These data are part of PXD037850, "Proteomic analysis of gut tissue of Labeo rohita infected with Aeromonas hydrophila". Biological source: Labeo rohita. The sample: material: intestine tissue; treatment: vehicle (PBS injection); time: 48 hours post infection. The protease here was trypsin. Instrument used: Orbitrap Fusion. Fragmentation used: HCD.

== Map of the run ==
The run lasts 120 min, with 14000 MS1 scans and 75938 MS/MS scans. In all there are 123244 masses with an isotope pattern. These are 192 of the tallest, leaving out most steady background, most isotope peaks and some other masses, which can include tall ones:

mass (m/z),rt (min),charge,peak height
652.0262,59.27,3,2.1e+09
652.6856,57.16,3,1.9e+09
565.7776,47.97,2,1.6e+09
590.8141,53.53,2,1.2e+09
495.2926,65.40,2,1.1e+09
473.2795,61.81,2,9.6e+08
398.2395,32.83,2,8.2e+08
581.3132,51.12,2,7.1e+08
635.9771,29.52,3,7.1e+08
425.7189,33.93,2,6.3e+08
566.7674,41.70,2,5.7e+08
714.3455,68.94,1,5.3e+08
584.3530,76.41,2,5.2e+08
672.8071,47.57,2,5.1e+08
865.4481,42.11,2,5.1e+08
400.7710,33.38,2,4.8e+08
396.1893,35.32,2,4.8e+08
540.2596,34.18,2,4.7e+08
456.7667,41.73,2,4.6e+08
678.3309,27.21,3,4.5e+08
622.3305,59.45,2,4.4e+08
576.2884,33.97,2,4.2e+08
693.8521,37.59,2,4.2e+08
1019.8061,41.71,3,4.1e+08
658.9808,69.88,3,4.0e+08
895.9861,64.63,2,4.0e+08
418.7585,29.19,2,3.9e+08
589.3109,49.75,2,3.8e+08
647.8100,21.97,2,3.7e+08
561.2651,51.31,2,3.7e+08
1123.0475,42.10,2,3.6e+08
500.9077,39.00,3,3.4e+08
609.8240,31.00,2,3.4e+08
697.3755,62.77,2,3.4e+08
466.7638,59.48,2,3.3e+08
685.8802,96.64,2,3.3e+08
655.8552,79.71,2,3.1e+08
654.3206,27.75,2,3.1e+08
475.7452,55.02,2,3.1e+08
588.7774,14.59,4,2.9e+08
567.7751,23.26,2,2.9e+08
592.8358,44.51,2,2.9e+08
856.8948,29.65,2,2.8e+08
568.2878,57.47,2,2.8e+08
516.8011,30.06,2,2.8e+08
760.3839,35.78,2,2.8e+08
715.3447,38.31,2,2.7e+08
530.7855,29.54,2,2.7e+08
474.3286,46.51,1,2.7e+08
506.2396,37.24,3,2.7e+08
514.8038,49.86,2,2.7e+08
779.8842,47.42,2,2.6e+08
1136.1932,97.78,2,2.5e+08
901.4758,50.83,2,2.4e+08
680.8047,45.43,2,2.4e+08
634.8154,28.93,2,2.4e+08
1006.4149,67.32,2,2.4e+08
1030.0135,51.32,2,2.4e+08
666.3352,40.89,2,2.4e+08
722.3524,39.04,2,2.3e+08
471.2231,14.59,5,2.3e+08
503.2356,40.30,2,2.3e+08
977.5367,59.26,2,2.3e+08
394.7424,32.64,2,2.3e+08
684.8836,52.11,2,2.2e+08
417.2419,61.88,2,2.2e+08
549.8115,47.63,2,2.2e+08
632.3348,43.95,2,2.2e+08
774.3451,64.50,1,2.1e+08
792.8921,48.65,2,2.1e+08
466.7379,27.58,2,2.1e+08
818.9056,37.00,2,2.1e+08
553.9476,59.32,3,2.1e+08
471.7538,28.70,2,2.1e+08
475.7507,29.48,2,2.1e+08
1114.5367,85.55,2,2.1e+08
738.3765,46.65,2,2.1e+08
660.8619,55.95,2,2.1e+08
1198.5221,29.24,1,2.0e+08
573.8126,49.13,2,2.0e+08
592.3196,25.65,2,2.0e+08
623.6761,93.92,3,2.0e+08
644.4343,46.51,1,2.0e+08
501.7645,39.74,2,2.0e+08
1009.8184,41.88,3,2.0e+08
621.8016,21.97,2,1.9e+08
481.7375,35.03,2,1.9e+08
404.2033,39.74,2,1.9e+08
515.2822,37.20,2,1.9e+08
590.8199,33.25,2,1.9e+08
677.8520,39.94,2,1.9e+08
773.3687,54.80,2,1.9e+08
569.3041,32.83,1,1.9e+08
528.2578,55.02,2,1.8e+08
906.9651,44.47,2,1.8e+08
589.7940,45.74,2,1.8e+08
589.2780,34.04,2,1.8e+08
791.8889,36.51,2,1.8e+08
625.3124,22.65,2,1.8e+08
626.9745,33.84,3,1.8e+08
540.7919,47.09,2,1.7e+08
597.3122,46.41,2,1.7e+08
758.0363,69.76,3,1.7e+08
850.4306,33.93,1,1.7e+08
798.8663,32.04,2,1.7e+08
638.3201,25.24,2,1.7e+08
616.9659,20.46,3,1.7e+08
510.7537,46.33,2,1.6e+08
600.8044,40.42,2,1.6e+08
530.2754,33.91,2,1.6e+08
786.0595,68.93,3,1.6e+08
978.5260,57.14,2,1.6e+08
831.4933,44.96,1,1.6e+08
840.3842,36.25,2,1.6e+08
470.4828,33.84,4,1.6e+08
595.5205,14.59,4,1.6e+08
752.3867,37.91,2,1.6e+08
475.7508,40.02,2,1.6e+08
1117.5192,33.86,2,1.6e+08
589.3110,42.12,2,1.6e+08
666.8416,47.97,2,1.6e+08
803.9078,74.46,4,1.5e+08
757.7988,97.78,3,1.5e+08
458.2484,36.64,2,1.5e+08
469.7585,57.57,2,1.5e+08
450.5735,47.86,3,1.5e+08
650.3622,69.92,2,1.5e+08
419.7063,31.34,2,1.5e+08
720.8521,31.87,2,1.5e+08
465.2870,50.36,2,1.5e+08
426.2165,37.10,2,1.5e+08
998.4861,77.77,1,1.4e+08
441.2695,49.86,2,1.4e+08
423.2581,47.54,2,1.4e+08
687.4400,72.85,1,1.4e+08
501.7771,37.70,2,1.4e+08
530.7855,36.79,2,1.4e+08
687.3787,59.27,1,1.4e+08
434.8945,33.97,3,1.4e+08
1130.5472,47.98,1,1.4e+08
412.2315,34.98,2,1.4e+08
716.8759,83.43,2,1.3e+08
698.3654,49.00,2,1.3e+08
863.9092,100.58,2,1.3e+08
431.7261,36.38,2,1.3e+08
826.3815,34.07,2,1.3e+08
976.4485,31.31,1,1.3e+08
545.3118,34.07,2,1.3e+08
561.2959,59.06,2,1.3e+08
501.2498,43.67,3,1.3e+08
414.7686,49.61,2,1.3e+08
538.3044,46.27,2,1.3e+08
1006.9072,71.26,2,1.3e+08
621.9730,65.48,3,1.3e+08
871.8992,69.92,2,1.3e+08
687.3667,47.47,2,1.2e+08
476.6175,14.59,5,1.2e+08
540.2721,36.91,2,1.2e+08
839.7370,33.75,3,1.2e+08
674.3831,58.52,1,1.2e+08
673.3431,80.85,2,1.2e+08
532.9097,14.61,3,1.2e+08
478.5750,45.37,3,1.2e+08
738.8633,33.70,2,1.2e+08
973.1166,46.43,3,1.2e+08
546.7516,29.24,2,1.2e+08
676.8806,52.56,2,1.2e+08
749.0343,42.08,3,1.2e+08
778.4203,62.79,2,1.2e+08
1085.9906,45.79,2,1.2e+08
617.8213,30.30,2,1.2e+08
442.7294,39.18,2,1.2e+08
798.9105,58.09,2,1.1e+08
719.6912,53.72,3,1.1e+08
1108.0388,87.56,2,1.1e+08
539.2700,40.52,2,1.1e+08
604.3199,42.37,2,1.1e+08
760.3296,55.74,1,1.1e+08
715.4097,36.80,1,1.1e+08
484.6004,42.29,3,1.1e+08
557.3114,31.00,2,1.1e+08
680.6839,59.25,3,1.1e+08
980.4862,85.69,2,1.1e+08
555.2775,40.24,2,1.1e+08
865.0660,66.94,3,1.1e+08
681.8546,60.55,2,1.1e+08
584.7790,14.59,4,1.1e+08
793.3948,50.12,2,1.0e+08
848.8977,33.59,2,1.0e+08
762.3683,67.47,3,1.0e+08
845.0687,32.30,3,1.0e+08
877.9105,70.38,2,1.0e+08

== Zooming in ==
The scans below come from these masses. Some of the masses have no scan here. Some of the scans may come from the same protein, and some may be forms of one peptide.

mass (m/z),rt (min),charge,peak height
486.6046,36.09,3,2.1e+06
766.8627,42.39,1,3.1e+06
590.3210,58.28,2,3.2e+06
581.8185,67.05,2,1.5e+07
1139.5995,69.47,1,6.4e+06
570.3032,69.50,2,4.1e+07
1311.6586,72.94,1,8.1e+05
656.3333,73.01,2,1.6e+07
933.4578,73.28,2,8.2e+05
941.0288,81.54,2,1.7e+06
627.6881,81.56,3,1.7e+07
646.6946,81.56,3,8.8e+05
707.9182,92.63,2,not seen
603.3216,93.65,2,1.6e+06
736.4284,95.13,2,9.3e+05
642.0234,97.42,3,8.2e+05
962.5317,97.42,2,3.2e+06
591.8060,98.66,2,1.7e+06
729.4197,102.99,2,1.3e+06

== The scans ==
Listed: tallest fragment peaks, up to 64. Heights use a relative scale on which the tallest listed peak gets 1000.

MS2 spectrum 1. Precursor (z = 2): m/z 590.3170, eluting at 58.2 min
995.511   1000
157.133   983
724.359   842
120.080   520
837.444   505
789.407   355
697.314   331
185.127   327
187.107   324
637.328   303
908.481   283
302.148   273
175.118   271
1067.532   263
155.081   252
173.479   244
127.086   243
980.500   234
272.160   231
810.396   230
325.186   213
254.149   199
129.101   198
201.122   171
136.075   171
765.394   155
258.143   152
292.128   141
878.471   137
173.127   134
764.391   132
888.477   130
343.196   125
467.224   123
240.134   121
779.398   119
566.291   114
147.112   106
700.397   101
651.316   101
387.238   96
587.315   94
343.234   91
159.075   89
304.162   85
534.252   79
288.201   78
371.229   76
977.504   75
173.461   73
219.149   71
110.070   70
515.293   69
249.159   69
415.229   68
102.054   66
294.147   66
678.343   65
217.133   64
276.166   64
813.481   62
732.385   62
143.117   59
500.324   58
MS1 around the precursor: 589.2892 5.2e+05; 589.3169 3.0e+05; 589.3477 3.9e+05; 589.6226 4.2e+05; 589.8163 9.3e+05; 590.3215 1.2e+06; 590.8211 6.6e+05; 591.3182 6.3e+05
Top candidate: AISALSAVYER
How sure: strong, 90%
Other contenders: n/a
Source protein: UDP-glucose 6-dehydrogenase (ROHU_021477, A0A498N1B2)
What each peak is: 995.511 (y9), 157.133 (a2), 724.359 (y6), 837.444 (y7), 185.127 (b2), 637.328 (y5), 908.481 (y8), 175.118 (y1), 272.160 (b3), 325.186 (b4-18), 254.149 (b3-18), 201.122 (internal IS), 136.075 (immonium Y), 258.143 (internal SAV), 173.127 (internal IS-28), 343.196 (b4), 467.224 (y3), 240.134 (internal SAV-18), 566.291 (y4), 159.075 (internal SA), 304.162 (y2), 371.229 (internal LSAV), 977.504 (y9-18), 102.054 (immonium E)

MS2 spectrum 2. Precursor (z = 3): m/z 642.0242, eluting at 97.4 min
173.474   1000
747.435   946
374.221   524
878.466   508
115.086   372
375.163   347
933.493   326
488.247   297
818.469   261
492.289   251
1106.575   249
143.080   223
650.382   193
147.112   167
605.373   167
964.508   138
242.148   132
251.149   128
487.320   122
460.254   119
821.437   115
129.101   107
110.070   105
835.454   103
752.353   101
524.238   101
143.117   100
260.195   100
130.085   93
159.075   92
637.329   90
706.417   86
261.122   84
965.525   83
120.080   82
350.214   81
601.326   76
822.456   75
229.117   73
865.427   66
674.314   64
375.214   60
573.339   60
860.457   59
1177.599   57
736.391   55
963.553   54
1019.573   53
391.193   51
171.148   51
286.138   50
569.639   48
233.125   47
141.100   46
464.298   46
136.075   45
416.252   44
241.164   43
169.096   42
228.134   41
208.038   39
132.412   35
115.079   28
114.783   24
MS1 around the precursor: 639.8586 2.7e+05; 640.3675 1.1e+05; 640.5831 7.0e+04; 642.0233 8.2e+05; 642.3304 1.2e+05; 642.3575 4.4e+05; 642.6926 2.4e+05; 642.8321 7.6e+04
Top candidate: [Carbamyl]-VVIHLTDGLDAPYNILK
How sure: strong, 90%
Other contenders: n/a
Source protein: Collagen alpha-3(VI) chain-like protein (ROHU_018803, A0A498NB91)
What each peak is: 747.435 (y6), 374.221 (y6^2), 878.466 (b8), 115.086 (a1), 375.163 (internal PYN), 933.493 (y8), 488.247 (internal PYNI), 818.469 (y7), 492.289 (b4), 1106.575 (b10), 143.080 (b1), 650.382 (y5), 147.112 (y1), 605.373 (b5), 242.148 (b2), 251.149 (internal IH), 487.320 (y4), 821.437 (b7), 129.101 (y1-18), 110.070 (immonium H), 260.195 (y2), 130.085 (y1-17), 706.417 (b6), 261.122 (internal PY), 350.214 (internal VIH), 601.326 (internal PYNIL), 229.117 (internal LD), 860.457 (b8-18), 391.193 (internal YNI), 286.138 (internal DGL), 233.125 (internal PY-28), 141.100 (internal AP-28), 136.075 (immonium Y), 169.096 (internal AP), 228.134 (internal NI)

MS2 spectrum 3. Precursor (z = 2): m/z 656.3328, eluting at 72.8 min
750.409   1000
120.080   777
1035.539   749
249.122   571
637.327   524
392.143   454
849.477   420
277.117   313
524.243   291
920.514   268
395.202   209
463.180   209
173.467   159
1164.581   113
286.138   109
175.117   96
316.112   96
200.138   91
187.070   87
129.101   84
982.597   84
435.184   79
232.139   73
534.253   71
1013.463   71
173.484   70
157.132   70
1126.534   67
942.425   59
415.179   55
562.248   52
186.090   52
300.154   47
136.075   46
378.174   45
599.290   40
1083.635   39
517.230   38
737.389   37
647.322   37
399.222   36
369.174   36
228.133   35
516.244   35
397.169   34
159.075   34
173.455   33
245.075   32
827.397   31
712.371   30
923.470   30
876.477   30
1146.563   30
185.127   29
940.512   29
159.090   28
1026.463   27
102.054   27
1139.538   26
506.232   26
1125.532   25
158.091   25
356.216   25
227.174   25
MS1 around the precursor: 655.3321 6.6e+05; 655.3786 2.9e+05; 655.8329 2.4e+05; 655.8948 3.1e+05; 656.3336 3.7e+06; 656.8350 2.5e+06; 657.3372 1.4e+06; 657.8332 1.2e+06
Top candidate: FEDAVLLEYGR
How sure: very strong, 99%
Other contenders: n/a
Source protein: Collagen alpha-3(VI) chain-like protein (ROHU_018803, A0A498NB91)
What each peak is: 750.409 (y6), 120.080 (immonium F), 1035.539 (y9), 249.122 (a2), 637.327 (y5), 392.143 (b3), 849.477 (y7), 277.117 (b2), 524.243 (y4), 920.514 (y8), 395.202 (y3), 463.180 (b4), 1164.581 (y10), 286.138 (internal DAV), 175.117 (y1), 316.112 (internal EDA), 187.070 (internal DA), 435.184 (a4), 232.139 (y2), 534.253 (a5), 415.179 (internal EDAV), 562.248 (b5), 136.075 (immonium Y), 378.174 (y3-17), 647.322 (prec-18^2), 399.222 (internal DAVL), 159.075 (internal DA-28), 245.075 (internal ED), 1146.563 (y10-18), 102.054 (immonium E), 506.232 (y4-18), 158.091 (y1-17), 356.216 (internal LLE), 227.174 (internal LL)

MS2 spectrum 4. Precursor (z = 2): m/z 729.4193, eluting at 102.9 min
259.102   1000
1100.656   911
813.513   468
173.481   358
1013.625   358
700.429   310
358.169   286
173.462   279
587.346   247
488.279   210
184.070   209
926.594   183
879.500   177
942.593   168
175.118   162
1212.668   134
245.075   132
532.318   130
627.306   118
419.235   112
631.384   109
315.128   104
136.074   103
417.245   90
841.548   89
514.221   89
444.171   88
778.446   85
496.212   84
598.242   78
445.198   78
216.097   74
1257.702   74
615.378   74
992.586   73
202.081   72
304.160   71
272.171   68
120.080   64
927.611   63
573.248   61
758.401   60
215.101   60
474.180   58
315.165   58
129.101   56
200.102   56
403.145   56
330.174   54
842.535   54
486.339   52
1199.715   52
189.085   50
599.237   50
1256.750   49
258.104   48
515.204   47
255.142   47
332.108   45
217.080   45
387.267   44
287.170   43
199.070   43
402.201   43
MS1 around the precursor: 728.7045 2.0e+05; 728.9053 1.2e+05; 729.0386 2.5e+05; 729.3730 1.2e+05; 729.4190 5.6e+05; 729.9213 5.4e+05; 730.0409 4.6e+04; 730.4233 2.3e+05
Top candidate: [Carbamyl]-SAGVSSLILVALER
How sure: strong, 90%
Other contenders: n/a
Source protein: Collagen alpha-3(VI) chain-like protein (ROHU_018803, A0A498NB91)
What each peak is: 259.102 (b3), 1100.656 (y10), 813.513 (y7), 1013.625 (y9), 700.429 (y6), 358.169 (b4), 587.346 (y5), 488.279 (y4), 184.070 (b2-18), 926.594 (y8), 175.118 (y1), 627.306 (b7-18), 417.245 (y3), 514.221 (b6-18), 445.198 (b5), 202.081 (b2), 304.160 (y2), 758.401 (b8), 315.165 (internal AGVS), 330.174 (a4), 1199.715 (y11), 1256.750 (y12)

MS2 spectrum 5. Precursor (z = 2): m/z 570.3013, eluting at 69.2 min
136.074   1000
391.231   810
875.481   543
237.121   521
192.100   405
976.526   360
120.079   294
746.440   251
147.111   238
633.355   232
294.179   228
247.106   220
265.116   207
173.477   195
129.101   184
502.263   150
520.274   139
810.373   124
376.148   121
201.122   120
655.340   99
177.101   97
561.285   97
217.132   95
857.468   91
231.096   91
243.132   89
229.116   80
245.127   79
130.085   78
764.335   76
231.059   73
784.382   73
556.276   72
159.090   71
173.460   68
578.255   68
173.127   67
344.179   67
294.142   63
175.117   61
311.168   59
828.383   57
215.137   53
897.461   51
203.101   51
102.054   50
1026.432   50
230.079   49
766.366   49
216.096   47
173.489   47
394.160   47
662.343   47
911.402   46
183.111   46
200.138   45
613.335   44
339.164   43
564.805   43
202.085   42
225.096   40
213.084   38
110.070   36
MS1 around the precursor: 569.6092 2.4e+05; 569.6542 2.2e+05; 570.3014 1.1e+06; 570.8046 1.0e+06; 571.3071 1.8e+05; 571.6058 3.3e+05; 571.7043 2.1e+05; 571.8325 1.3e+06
Top candidate: YTELLEPFK
How sure: very strong, 99%
Other contenders: n/a
Source protein: Collagen alpha-3(VI) chain-like protein (ROHU_018803, A0A498NB91)
What each peak is: 136.074 (immonium Y), 391.231 (y3), 875.481 (y7), 237.121 (a2), 976.526 (y8), 120.079 (immonium F), 746.440 (y6), 147.111 (y1), 633.355 (y5), 294.179 (y2), 247.106 (b2-18), 265.116 (b2), 129.101 (y1-18), 502.263 (y4-18), 520.274 (y4), 376.148 (b3-18), 217.132 (internal PF-28), 857.468 (y7-18), 231.096 (internal TE), 243.132 (internal EL), 245.127 (internal PF), 130.085 (y1-17), 344.179 (internal TEL), 215.137 (internal EL-28), 203.101 (internal TE-28), 102.054 (immonium E), 394.160 (b3), 213.084 (internal TE-18)

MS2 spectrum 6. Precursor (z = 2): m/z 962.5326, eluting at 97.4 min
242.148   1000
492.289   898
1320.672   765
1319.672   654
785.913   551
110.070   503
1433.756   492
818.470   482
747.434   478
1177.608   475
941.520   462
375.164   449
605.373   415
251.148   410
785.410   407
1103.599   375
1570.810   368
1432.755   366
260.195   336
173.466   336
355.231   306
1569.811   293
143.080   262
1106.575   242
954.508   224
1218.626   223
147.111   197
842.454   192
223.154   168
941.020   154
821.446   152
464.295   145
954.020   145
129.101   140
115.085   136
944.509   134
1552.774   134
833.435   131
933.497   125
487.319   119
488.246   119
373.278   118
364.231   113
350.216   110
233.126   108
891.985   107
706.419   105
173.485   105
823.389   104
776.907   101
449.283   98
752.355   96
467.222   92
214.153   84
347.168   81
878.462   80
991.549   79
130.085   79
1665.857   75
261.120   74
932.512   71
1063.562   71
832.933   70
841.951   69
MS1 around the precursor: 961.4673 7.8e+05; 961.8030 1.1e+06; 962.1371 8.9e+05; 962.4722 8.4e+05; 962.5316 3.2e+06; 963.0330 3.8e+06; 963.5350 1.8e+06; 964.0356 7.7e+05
Same neutral mass as scan 2, in a different charge state and at about the same time. Shared peaks include scan 2's b8, b10, y1, y2, y4, y6, y7 and y8.
Top candidate: [Carbamyl]-VVIHLTDGLDAPYNILK
How sure: strong, 90%
Other contenders: n/a
Source protein: Collagen alpha-3(VI) chain-like protein (ROHU_018803, A0A498NB91)
What each peak is: 242.148 (b2), 492.289 (b4), 1320.672 (y12 isotope), 1319.672 (y12), 785.913 (y14^2 isotope), 110.070 (immonium H), 1433.756 (y13 isotope), 818.470 (y7), 747.434 (y6), 1177.608 (b11), 375.164 (internal PYN), 605.373 (b5), 251.148 (internal IH), 785.410 (y14^2), 1103.599 (y10), 1570.810 (y14 isotope), 1432.755 (y13), 260.195 (y2), 355.231 (b3), 1569.811 (y14), 143.080 (b1), 1106.575 (b10), 1218.626 (y11), 147.111 (y1), 223.154 (internal IH-28), 821.446 (b7), 464.295 (a4), 129.101 (y1-18), 115.085 (a1), 1552.774 (y14-17), 833.435 (y15-17^2), 933.497 (y8), 487.319 (y4), 488.246 (internal PYNI), 373.278 (y3), 364.231 (internal IHL), 350.216 (internal VIH), 233.126 (internal PY-28), 706.419 (b6), 467.222 (internal HLTD), 214.153 (a2), 878.462 (b8), 991.549 (b9), 130.085 (y1-17), 1665.857 (y15-17), 261.120 (internal PY), 832.933 (b15^2), 841.951 (y15^2)

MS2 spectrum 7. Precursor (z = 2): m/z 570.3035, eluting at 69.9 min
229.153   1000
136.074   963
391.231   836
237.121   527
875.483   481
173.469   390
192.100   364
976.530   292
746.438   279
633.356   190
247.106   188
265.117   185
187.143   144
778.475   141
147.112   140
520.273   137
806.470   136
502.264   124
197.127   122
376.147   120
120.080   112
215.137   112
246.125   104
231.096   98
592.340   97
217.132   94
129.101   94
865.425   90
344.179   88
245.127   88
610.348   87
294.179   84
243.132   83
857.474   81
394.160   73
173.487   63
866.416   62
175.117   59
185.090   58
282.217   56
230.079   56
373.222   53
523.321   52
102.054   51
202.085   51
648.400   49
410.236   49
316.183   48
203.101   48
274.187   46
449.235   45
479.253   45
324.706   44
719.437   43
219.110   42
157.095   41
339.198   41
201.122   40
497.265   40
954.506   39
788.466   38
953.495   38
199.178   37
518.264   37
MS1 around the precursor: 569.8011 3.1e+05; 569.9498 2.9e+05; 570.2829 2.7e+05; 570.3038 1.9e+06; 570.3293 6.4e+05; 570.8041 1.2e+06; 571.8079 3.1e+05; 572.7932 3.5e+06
Same precursor as scan 5. Shared peaks include scan 5's y1, y2, y3, y4, y5, y6, y7 and y8.
Top candidate: YTELLEPFK
How sure: very strong, 99%
Other contenders: n/a
Source protein: Collagen alpha-3(VI) chain-like protein (ROHU_018803, A0A498NB91)
What each peak is: 136.074 (immonium Y), 391.231 (y3), 237.121 (a2), 875.483 (y7), 976.530 (y8), 746.438 (y6), 633.356 (y5), 247.106 (b2-18), 265.117 (b2), 147.112 (y1), 520.273 (y4), 502.264 (y4-18), 376.147 (b3-18), 120.080 (immonium F), 215.137 (internal EL-28), 231.096 (internal TE), 217.132 (internal PF-28), 129.101 (y1-18), 344.179 (internal TEL), 245.127 (internal PF), 294.179 (y2), 243.132 (internal EL), 857.474 (y7-18), 394.160 (b3), 373.222 (y3-18), 102.054 (immonium E), 203.101 (internal TE-28)

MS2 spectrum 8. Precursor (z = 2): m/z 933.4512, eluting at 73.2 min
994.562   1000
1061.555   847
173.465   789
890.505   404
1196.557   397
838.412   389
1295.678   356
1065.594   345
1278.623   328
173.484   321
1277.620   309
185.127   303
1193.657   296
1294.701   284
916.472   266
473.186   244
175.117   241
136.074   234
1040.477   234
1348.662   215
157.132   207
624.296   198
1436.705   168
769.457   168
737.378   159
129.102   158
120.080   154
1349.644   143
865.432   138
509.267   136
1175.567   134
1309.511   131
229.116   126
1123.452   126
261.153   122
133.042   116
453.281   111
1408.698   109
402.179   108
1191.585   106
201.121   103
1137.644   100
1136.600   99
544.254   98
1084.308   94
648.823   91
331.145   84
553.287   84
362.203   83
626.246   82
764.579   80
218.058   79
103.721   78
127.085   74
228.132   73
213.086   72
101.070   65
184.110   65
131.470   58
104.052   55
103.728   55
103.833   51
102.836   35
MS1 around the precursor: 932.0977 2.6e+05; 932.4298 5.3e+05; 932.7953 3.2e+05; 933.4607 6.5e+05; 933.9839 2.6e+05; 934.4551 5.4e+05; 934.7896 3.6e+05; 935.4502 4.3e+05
Top candidate: LAMDSASEPVQLDFTNK
How sure: very strong, 99%
Other contenders: n/a
Source protein: Collagen alpha-3(VI) chain-like protein (ROHU_018803, A0A498NB91)
What each peak is: 1061.555 (y9), 1278.623 (y11 isotope), 1277.620 (y11), 185.127 (b2), 1348.662 (y12), 157.132 (a2), 624.296 (y5), 737.378 (y6), 129.102 (y1-18), 120.080 (immonium F), 865.432 (y7), 509.267 (y4), 261.153 (y2), 362.203 (y3), 101.070 (immonium Q), 104.052 (immonium M)

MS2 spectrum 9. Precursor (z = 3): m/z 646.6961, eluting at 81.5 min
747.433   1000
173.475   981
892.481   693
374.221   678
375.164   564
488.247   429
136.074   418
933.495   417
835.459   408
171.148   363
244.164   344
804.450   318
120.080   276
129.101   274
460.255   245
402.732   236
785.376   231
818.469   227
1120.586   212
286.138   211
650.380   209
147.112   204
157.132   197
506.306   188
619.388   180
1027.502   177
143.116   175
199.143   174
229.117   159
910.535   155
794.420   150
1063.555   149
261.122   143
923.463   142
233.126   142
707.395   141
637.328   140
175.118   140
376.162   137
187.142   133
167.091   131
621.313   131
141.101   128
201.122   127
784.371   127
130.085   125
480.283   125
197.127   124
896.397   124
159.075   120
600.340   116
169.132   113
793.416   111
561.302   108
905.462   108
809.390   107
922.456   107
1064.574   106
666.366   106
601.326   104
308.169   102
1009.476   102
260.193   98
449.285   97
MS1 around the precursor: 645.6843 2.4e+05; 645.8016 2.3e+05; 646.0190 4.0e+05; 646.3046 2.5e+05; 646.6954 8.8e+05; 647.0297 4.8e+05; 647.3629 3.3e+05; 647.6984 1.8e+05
Relative to scan 2, this peptide measures about 14.02 Da heavier. Shared peaks include scan 2's y1, y2, y5, y6, y6^2, y7 and y8. Moved by the same mass: scan 2's b4 to 506.306, b5 to 619.388, b7 to 835.459, b8 to 892.481, b10 to 1120.586.
Top candidate: VVIH[Carbamidomethyl]LTDGLDAPYNILK
How sure: moderate, 65%
Other contenders: [Carbamidomethyl]-VVIHLTDGLDAPYNILK (very weak, 5%); something unlisted (very weak, 30%)
Same sequence; the site is what is uncertain.
Source protein: Collagen alpha-3(VI) chain-like protein (ROHU_018803, A0A498NB91), if the peptide is right
What each peak is, taking the likeliest candidate: 747.433 (y6), 892.481 (b8), 374.221 (y6^2), 375.164 (internal PYN), 488.247 (internal PYNI), 136.074 (immonium Y), 933.495 (y8), 835.459 (b7), 171.148 (a2), 244.164 (y4^2), 129.101 (y1-18), 818.469 (y7), 1120.586 (b10), 286.138 (internal DGL), 650.380 (y5), 147.112 (y1), 506.306 (b4), 619.388 (b5), 199.143 (b2), 229.117 (internal LD), 261.122 (internal PY), 233.126 (internal PY-28), 187.142 (y3^2), 201.122 (internal LD-28), 130.085 (y1-17), 601.326 (internal PYNIL), 308.169 (internal IH[Carbamidomethyl]), 260.193 (y2)

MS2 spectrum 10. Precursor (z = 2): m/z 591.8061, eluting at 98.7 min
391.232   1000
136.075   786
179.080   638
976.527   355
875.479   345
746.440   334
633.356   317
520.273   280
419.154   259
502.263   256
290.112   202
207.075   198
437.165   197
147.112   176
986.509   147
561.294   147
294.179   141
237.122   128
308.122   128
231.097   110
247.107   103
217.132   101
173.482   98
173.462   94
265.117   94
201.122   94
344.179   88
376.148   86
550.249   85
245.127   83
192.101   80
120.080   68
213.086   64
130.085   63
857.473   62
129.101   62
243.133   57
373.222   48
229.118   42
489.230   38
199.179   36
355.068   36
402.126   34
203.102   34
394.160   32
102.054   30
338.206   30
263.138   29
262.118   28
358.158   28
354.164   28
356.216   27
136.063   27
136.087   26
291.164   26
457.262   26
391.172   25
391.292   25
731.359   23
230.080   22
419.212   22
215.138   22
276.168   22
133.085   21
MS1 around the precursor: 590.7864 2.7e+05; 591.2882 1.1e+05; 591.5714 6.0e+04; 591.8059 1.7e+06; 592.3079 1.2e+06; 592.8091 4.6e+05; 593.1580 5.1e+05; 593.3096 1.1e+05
Against scan 7, this peptide measures about 43.01 Da heavier. The peaks in common include scan 7's y1, y2, y3, y4, y5, y6, y7 and y8. Moved by the same mass: scan 7's b2 to 308.122, b3 to 437.165.
Top candidate: [Carbamyl]-YTELLEPFK
How sure: strong, 90%
Other contenders: n/a
Source protein: Collagen alpha-3(VI) chain-like protein (ROHU_018803, A0A498NB91)
What each peak is: 391.232 (y3), 136.075 (immonium Y), 179.080 (a1), 976.527 (y8), 875.479 (y7), 746.440 (y6), 633.356 (y5), 520.273 (y4), 419.154 (b3-18), 502.263 (y4-18), 290.112 (b2-18), 207.075 (b1), 437.165 (b3), 147.112 (y1), 294.179 (y2), 308.122 (b2), 231.097 (internal TE), 217.132 (internal PF-28), 344.179 (internal TEL), 550.249 (b4), 245.127 (internal PF), 120.080 (immonium F), 213.086 (internal TE-18), 130.085 (y1-17), 857.473 (y7-18), 129.101 (y1-18), 243.133 (internal EL), 373.222 (y3-18), 203.102 (internal TE-28), 102.054 (immonium E), 338.206 (internal ELL-18), 356.216 (internal ELL), 457.262 (internal TELL), 215.138 (internal EL-28), 276.168 (y2-18)

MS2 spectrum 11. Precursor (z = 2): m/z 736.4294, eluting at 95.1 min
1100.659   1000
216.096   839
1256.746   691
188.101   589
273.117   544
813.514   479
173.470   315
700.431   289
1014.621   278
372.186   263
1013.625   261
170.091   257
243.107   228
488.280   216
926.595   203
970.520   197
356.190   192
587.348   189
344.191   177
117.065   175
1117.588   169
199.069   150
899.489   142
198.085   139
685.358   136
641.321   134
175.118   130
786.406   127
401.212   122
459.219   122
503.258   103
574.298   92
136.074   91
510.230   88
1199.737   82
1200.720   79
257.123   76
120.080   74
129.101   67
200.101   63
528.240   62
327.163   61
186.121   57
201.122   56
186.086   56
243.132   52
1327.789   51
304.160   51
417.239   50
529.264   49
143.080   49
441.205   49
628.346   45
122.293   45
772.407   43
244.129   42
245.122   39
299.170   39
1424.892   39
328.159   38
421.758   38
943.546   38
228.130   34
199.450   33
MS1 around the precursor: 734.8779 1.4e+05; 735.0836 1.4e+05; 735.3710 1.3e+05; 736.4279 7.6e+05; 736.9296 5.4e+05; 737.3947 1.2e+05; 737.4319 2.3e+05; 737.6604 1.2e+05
Compared with scan 4, the neutral mass is about 14.02 Da heavier. Recurring here: that scan's y5, y6, y7, y8, y9, y10, y11 and y12. Moved by the same mass: that scan's b2 to 216.096, b3 to 273.117, b4 to 372.186, b5 to 459.219, b8 to 772.407.
Top candidate: [Carbamidomethyl]-SAGVSSLILVALER
How sure: strong, 85%
Other contenders: something unlisted (very weak, 15%)
Source protein: Collagen alpha-3(VI) chain-like protein (ROHU_018803, A0A498NB91)
What each peak is: 1100.659 (y10), 216.096 (b2), 1256.746 (y12), 188.101 (a2), 273.117 (b3), 813.514 (y7), 700.431 (y6), 1014.621 (y9 isotope), 372.186 (b4), 1013.625 (y9), 488.280 (y4), 926.595 (y8), 587.348 (y5), 344.191 (a4), 117.065 (a1), 198.085 (b2-18), 641.321 (b7-18), 175.118 (y1), 459.219 (b5), 1199.737 (y11), 528.240 (b6-18), 201.122 (internal SL), 243.132 (internal LE), 1327.789 (y13), 304.160 (y2), 417.239 (y3), 441.205 (b5-18), 772.407 (b8), 244.129 (internal GVS), 245.122 (a3)

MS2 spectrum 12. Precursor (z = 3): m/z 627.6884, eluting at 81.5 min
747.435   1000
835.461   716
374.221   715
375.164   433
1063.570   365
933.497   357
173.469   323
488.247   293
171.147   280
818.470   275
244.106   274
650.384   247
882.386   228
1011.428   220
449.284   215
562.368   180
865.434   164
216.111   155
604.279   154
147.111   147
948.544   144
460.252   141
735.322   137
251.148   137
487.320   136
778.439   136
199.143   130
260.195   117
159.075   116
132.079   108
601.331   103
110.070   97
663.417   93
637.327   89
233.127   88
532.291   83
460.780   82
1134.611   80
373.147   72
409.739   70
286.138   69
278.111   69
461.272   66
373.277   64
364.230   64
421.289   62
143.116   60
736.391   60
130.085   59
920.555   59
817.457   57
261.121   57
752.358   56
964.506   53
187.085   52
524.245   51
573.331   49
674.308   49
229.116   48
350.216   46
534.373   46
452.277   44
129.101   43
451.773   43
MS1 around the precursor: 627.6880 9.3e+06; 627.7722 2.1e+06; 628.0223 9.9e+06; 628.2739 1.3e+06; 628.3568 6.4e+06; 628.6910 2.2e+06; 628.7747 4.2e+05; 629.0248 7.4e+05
Relative to scan 6, the neutral mass is about 43.01 Da lighter. Recurring here: scan 6's y1, y2, y3, y4, y6, y7 and y8. Shifted by that mass: that scan's b2 to 199.143, b4 to 449.284, b5 to 562.368, b6 to 663.417, b7 to 778.439.
Top candidate: VVIHLTDGLDAPYNILK
How sure: very strong, 99%
Other contenders: n/a
Source protein: Collagen alpha-3(VI) chain-like protein (ROHU_018803, A0A498NB91)
What each peak is: 747.435 (y6), 835.461 (b8), 374.221 (y6^2), 375.164 (internal PYN), 1063.570 (b10), 933.497 (y8), 488.247 (internal PYNI), 171.147 (a2), 818.470 (y7), 650.384 (y5), 449.284 (b4), 562.368 (b5), 147.111 (y1), 948.544 (b9), 251.148 (internal IH), 487.320 (y4), 778.439 (b7), 199.143 (b2), 260.195 (y2), 601.331 (internal PYNIL), 110.070 (immonium H), 663.417 (b6), 233.127 (internal PY-28), 532.291 (b10^2), 1134.611 (b11), 409.739 (y7^2), 286.138 (internal DGL), 278.111 (internal YN), 373.277 (y3), 364.230 (internal IHL), 421.289 (a4), 130.085 (y1-17), 920.555 (a9), 817.457 (b8-18), 261.121 (internal PY), 229.116 (internal LD), 350.216 (internal VIH), 534.373 (a5), 129.101 (y1-18)
Probable second peptide in the scan: GWEFMWNER, 2+, precursor 627.77. Ions: 244.106 (b2), 373.147 (b3), 604.279 (y4), 735.322 (y5), 882.386 (y6), 1011.428 (y7)

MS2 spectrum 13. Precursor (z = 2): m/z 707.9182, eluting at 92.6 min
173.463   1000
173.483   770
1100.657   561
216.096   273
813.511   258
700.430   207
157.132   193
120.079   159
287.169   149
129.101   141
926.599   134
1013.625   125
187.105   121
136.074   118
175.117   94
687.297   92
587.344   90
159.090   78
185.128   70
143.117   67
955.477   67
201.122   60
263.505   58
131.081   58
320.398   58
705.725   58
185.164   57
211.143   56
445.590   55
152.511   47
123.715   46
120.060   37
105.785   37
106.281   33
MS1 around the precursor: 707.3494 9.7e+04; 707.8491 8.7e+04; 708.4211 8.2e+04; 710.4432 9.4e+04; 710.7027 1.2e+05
Relative to scan 11, the neutral mass is about 57.02 Da lighter. The peaks in common include that scan's y1, y5, y6, y7, y8, y9 and y10. Shifted by that mass: scan 11's b3 to 216.096.
Top candidate: SAGVSSLILVALER
How sure: very strong, 99%
Other contenders: n/a
Source protein: Collagen alpha-3(VI) chain-like protein (ROHU_018803, A0A498NB91)
What each peak is: 1100.657 (y10), 216.096 (b3), 813.511 (y7), 700.430 (y6), 926.599 (y8), 1013.625 (y9), 175.117 (y1), 587.344 (y5), 131.081 (a2)

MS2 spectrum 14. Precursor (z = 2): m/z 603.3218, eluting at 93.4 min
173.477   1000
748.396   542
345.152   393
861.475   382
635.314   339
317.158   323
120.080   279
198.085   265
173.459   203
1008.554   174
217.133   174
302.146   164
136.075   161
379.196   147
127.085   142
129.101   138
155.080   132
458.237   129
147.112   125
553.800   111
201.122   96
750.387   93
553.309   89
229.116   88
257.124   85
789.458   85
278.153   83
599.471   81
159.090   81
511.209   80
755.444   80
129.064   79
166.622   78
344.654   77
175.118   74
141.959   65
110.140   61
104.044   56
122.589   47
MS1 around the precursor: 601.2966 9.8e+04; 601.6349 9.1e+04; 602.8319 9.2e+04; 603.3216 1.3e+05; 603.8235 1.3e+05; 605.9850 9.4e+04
Top candidate: [Carbamyl]-GPFLLNAATMK
How sure: strong, 85%
Other contenders: something unlisted (very weak, 15%)
Source protein: Collagen alpha-3(VI) chain-like protein (ROHU_018803, A0A498NB91)
What each peak is: 748.396 (y7), 345.152 (b3), 861.475 (y8), 635.314 (y6), 317.158 (a3), 120.080 (immonium F), 198.085 (b2), 1008.554 (y9), 379.196 (y3), 129.101 (y1-18), 458.237 (b4), 147.112 (y1), 553.309 (y10^2), 257.124 (internal NAA), 278.153 (y2)

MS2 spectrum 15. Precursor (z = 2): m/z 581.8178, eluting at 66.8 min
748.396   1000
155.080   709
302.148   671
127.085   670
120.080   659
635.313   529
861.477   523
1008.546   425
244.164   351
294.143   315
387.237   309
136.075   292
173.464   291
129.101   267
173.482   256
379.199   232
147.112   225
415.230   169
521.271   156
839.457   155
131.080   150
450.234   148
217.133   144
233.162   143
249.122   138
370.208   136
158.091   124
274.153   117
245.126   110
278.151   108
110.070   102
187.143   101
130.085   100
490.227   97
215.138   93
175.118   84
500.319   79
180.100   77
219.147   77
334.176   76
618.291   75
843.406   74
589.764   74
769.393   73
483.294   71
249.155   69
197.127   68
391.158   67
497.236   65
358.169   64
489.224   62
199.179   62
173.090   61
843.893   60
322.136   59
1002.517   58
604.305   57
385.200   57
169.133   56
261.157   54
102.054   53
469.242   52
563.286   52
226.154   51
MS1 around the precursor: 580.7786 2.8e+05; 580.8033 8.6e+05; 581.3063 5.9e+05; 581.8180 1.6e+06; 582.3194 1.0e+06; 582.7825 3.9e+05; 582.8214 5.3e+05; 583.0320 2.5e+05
Against scan 14, the neutral mass is about 43.01 Da lighter. Recurring here: that scan's y1, y2, y3, y6, y7, y8 and y9. Moved by the same mass: that scan's b2 to 155.080, b3 to 302.148, b4 to 415.230.
Top candidate: GPFLLNAATMK
How sure: very strong, 99%
Other contenders: n/a
Source protein: Collagen alpha-3(VI) chain-like protein (ROHU_018803, A0A498NB91)
What each peak is: 748.396 (y7), 155.080 (b2), 302.148 (b3), 127.085 (a2), 120.080 (immonium F), 635.313 (y6), 861.477 (y8), 1008.546 (y9), 387.237 (a4), 129.101 (y1-18), 379.199 (y3), 147.112 (y1), 415.230 (b4), 521.271 (y5), 450.234 (y4), 217.133 (internal PF-28), 233.162 (internal FL-28), 370.208 (internal LNAA), 274.153 (a3), 245.126 (internal PF), 278.151 (y2), 130.085 (y1-17), 618.291 (y6-17), 358.169 (internal NAAT), 173.090 (internal AT), 261.157 (internal FL)

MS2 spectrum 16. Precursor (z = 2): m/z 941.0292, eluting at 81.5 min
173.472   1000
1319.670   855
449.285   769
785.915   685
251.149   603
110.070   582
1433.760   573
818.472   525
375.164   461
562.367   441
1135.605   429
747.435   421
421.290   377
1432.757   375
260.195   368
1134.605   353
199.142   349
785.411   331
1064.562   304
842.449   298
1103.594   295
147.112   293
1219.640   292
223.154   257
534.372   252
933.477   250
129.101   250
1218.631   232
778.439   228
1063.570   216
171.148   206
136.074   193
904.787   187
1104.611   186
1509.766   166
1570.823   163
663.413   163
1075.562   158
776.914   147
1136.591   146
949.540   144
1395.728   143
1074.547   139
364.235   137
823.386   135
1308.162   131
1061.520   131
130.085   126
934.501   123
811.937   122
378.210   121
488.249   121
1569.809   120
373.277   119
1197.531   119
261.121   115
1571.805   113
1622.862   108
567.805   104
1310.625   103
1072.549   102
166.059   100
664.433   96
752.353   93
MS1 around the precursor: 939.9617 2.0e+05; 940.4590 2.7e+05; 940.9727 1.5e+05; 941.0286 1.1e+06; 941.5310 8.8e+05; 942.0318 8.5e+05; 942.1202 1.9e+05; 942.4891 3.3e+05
Same neutral mass as scan 12, in a different charge state and at about the same time. Shared peaks include that scan's b7, b10, b11, y1, y2, y3, y6 and y7.
Top candidate: VVIHLTDGLDAPYNILK
How sure: very strong, 99%
Other contenders: n/a
Source protein: Collagen alpha-3(VI) chain-like protein (ROHU_018803, A0A498NB91)
What each peak is: 1319.670 (y12), 449.285 (b4), 251.149 (internal IH), 110.070 (immonium H), 1433.760 (y13 isotope), 818.472 (y7), 375.164 (internal PYN), 562.367 (b5), 1135.605 (b11 isotope), 747.435 (y6), 421.290 (a4), 1432.757 (y13), 260.195 (y2), 1134.605 (b11), 199.142 (b2), 785.411 (y14^2), 1103.594 (y10), 147.112 (y1), 1219.640 (y11 isotope), 223.154 (internal IH-28), 534.372 (a5), 129.101 (y1-18), 1218.631 (y11), 778.439 (b7), 1063.570 (b10), 171.148 (a2), 136.074 (immonium Y), 1570.823 (y14 isotope), 663.413 (b6), 130.085 (y1-17), 488.249 (internal PYNI), 1569.809 (y14), 373.277 (y3), 261.121 (internal PY), 567.805 (b11^2)

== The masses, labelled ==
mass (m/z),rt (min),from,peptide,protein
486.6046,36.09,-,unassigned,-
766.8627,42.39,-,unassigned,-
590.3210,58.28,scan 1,AISALSAVYER,UDP-glucose 6-dehydrogenase (A0A498N1B2)
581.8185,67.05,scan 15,GPFLLNAATMK,Collagen alpha-3(VI) chain-like protein (A0A498NB91)
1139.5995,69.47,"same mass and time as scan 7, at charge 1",YTELLEPFK,Collagen alpha-3(VI) chain-like protein (A0A498NB91)
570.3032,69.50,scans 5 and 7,YTELLEPFK,Collagen alpha-3(VI) chain-like protein (A0A498NB91)
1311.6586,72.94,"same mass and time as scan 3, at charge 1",FEDAVLLEYGR,Collagen alpha-3(VI) chain-like protein (A0A498NB91)
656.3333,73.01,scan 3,FEDAVLLEYGR,Collagen alpha-3(VI) chain-like protein (A0A498NB91)
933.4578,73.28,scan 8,LAMDSASEPVQLDFTNK,Collagen alpha-3(VI) chain-like protein (A0A498NB91)
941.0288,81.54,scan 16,VVIHLTDGLDAPYNILK,Collagen alpha-3(VI) chain-like protein (A0A498NB91)
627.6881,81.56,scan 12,VVIHLTDGLDAPYNILK,Collagen alpha-3(VI) chain-like protein (A0A498NB91)
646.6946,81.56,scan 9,VVIH[Carbamidomethyl]LTDGLDAPYNILK (uncertain),"Collagen alpha-3(VI) chain-like protein (A0A498NB91), if the peptide is right"
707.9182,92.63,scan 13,SAGVSSLILVALER,Collagen alpha-3(VI) chain-like protein (A0A498NB91)
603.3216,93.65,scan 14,[Carbamyl]-GPFLLNAATMK,Collagen alpha-3(VI) chain-like protein (A0A498NB91)
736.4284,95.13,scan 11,[Carbamidomethyl]-SAGVSSLILVALER,Collagen alpha-3(VI) chain-like protein (A0A498NB91)
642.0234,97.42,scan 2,[Carbamyl]-VVIHLTDGLDAPYNILK,Collagen alpha-3(VI) chain-like protein (A0A498NB91)
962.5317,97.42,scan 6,[Carbamyl]-VVIHLTDGLDAPYNILK,Collagen alpha-3(VI) chain-like protein (A0A498NB91)
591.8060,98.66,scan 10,[Carbamyl]-YTELLEPFK,Collagen alpha-3(VI) chain-like protein (A0A498NB91)
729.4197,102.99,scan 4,[Carbamyl]-SAGVSSLILVALER,Collagen alpha-3(VI) chain-like protein (A0A498NB91)

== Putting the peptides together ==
- Scans 2, 3, 4, 5, 6, 7, 8, 10, 11, 12, 13, 14, 15 and 16: 6 peptides of Collagen alpha-3(VI) chain-like protein (ROHU_018803, A0A498NB91). These scans cover residues 3703-3728, 3734-3744, 3760-3776, 3784-3797 and 3801-3811 of its 4941 residues. Scan 9 may belong here too.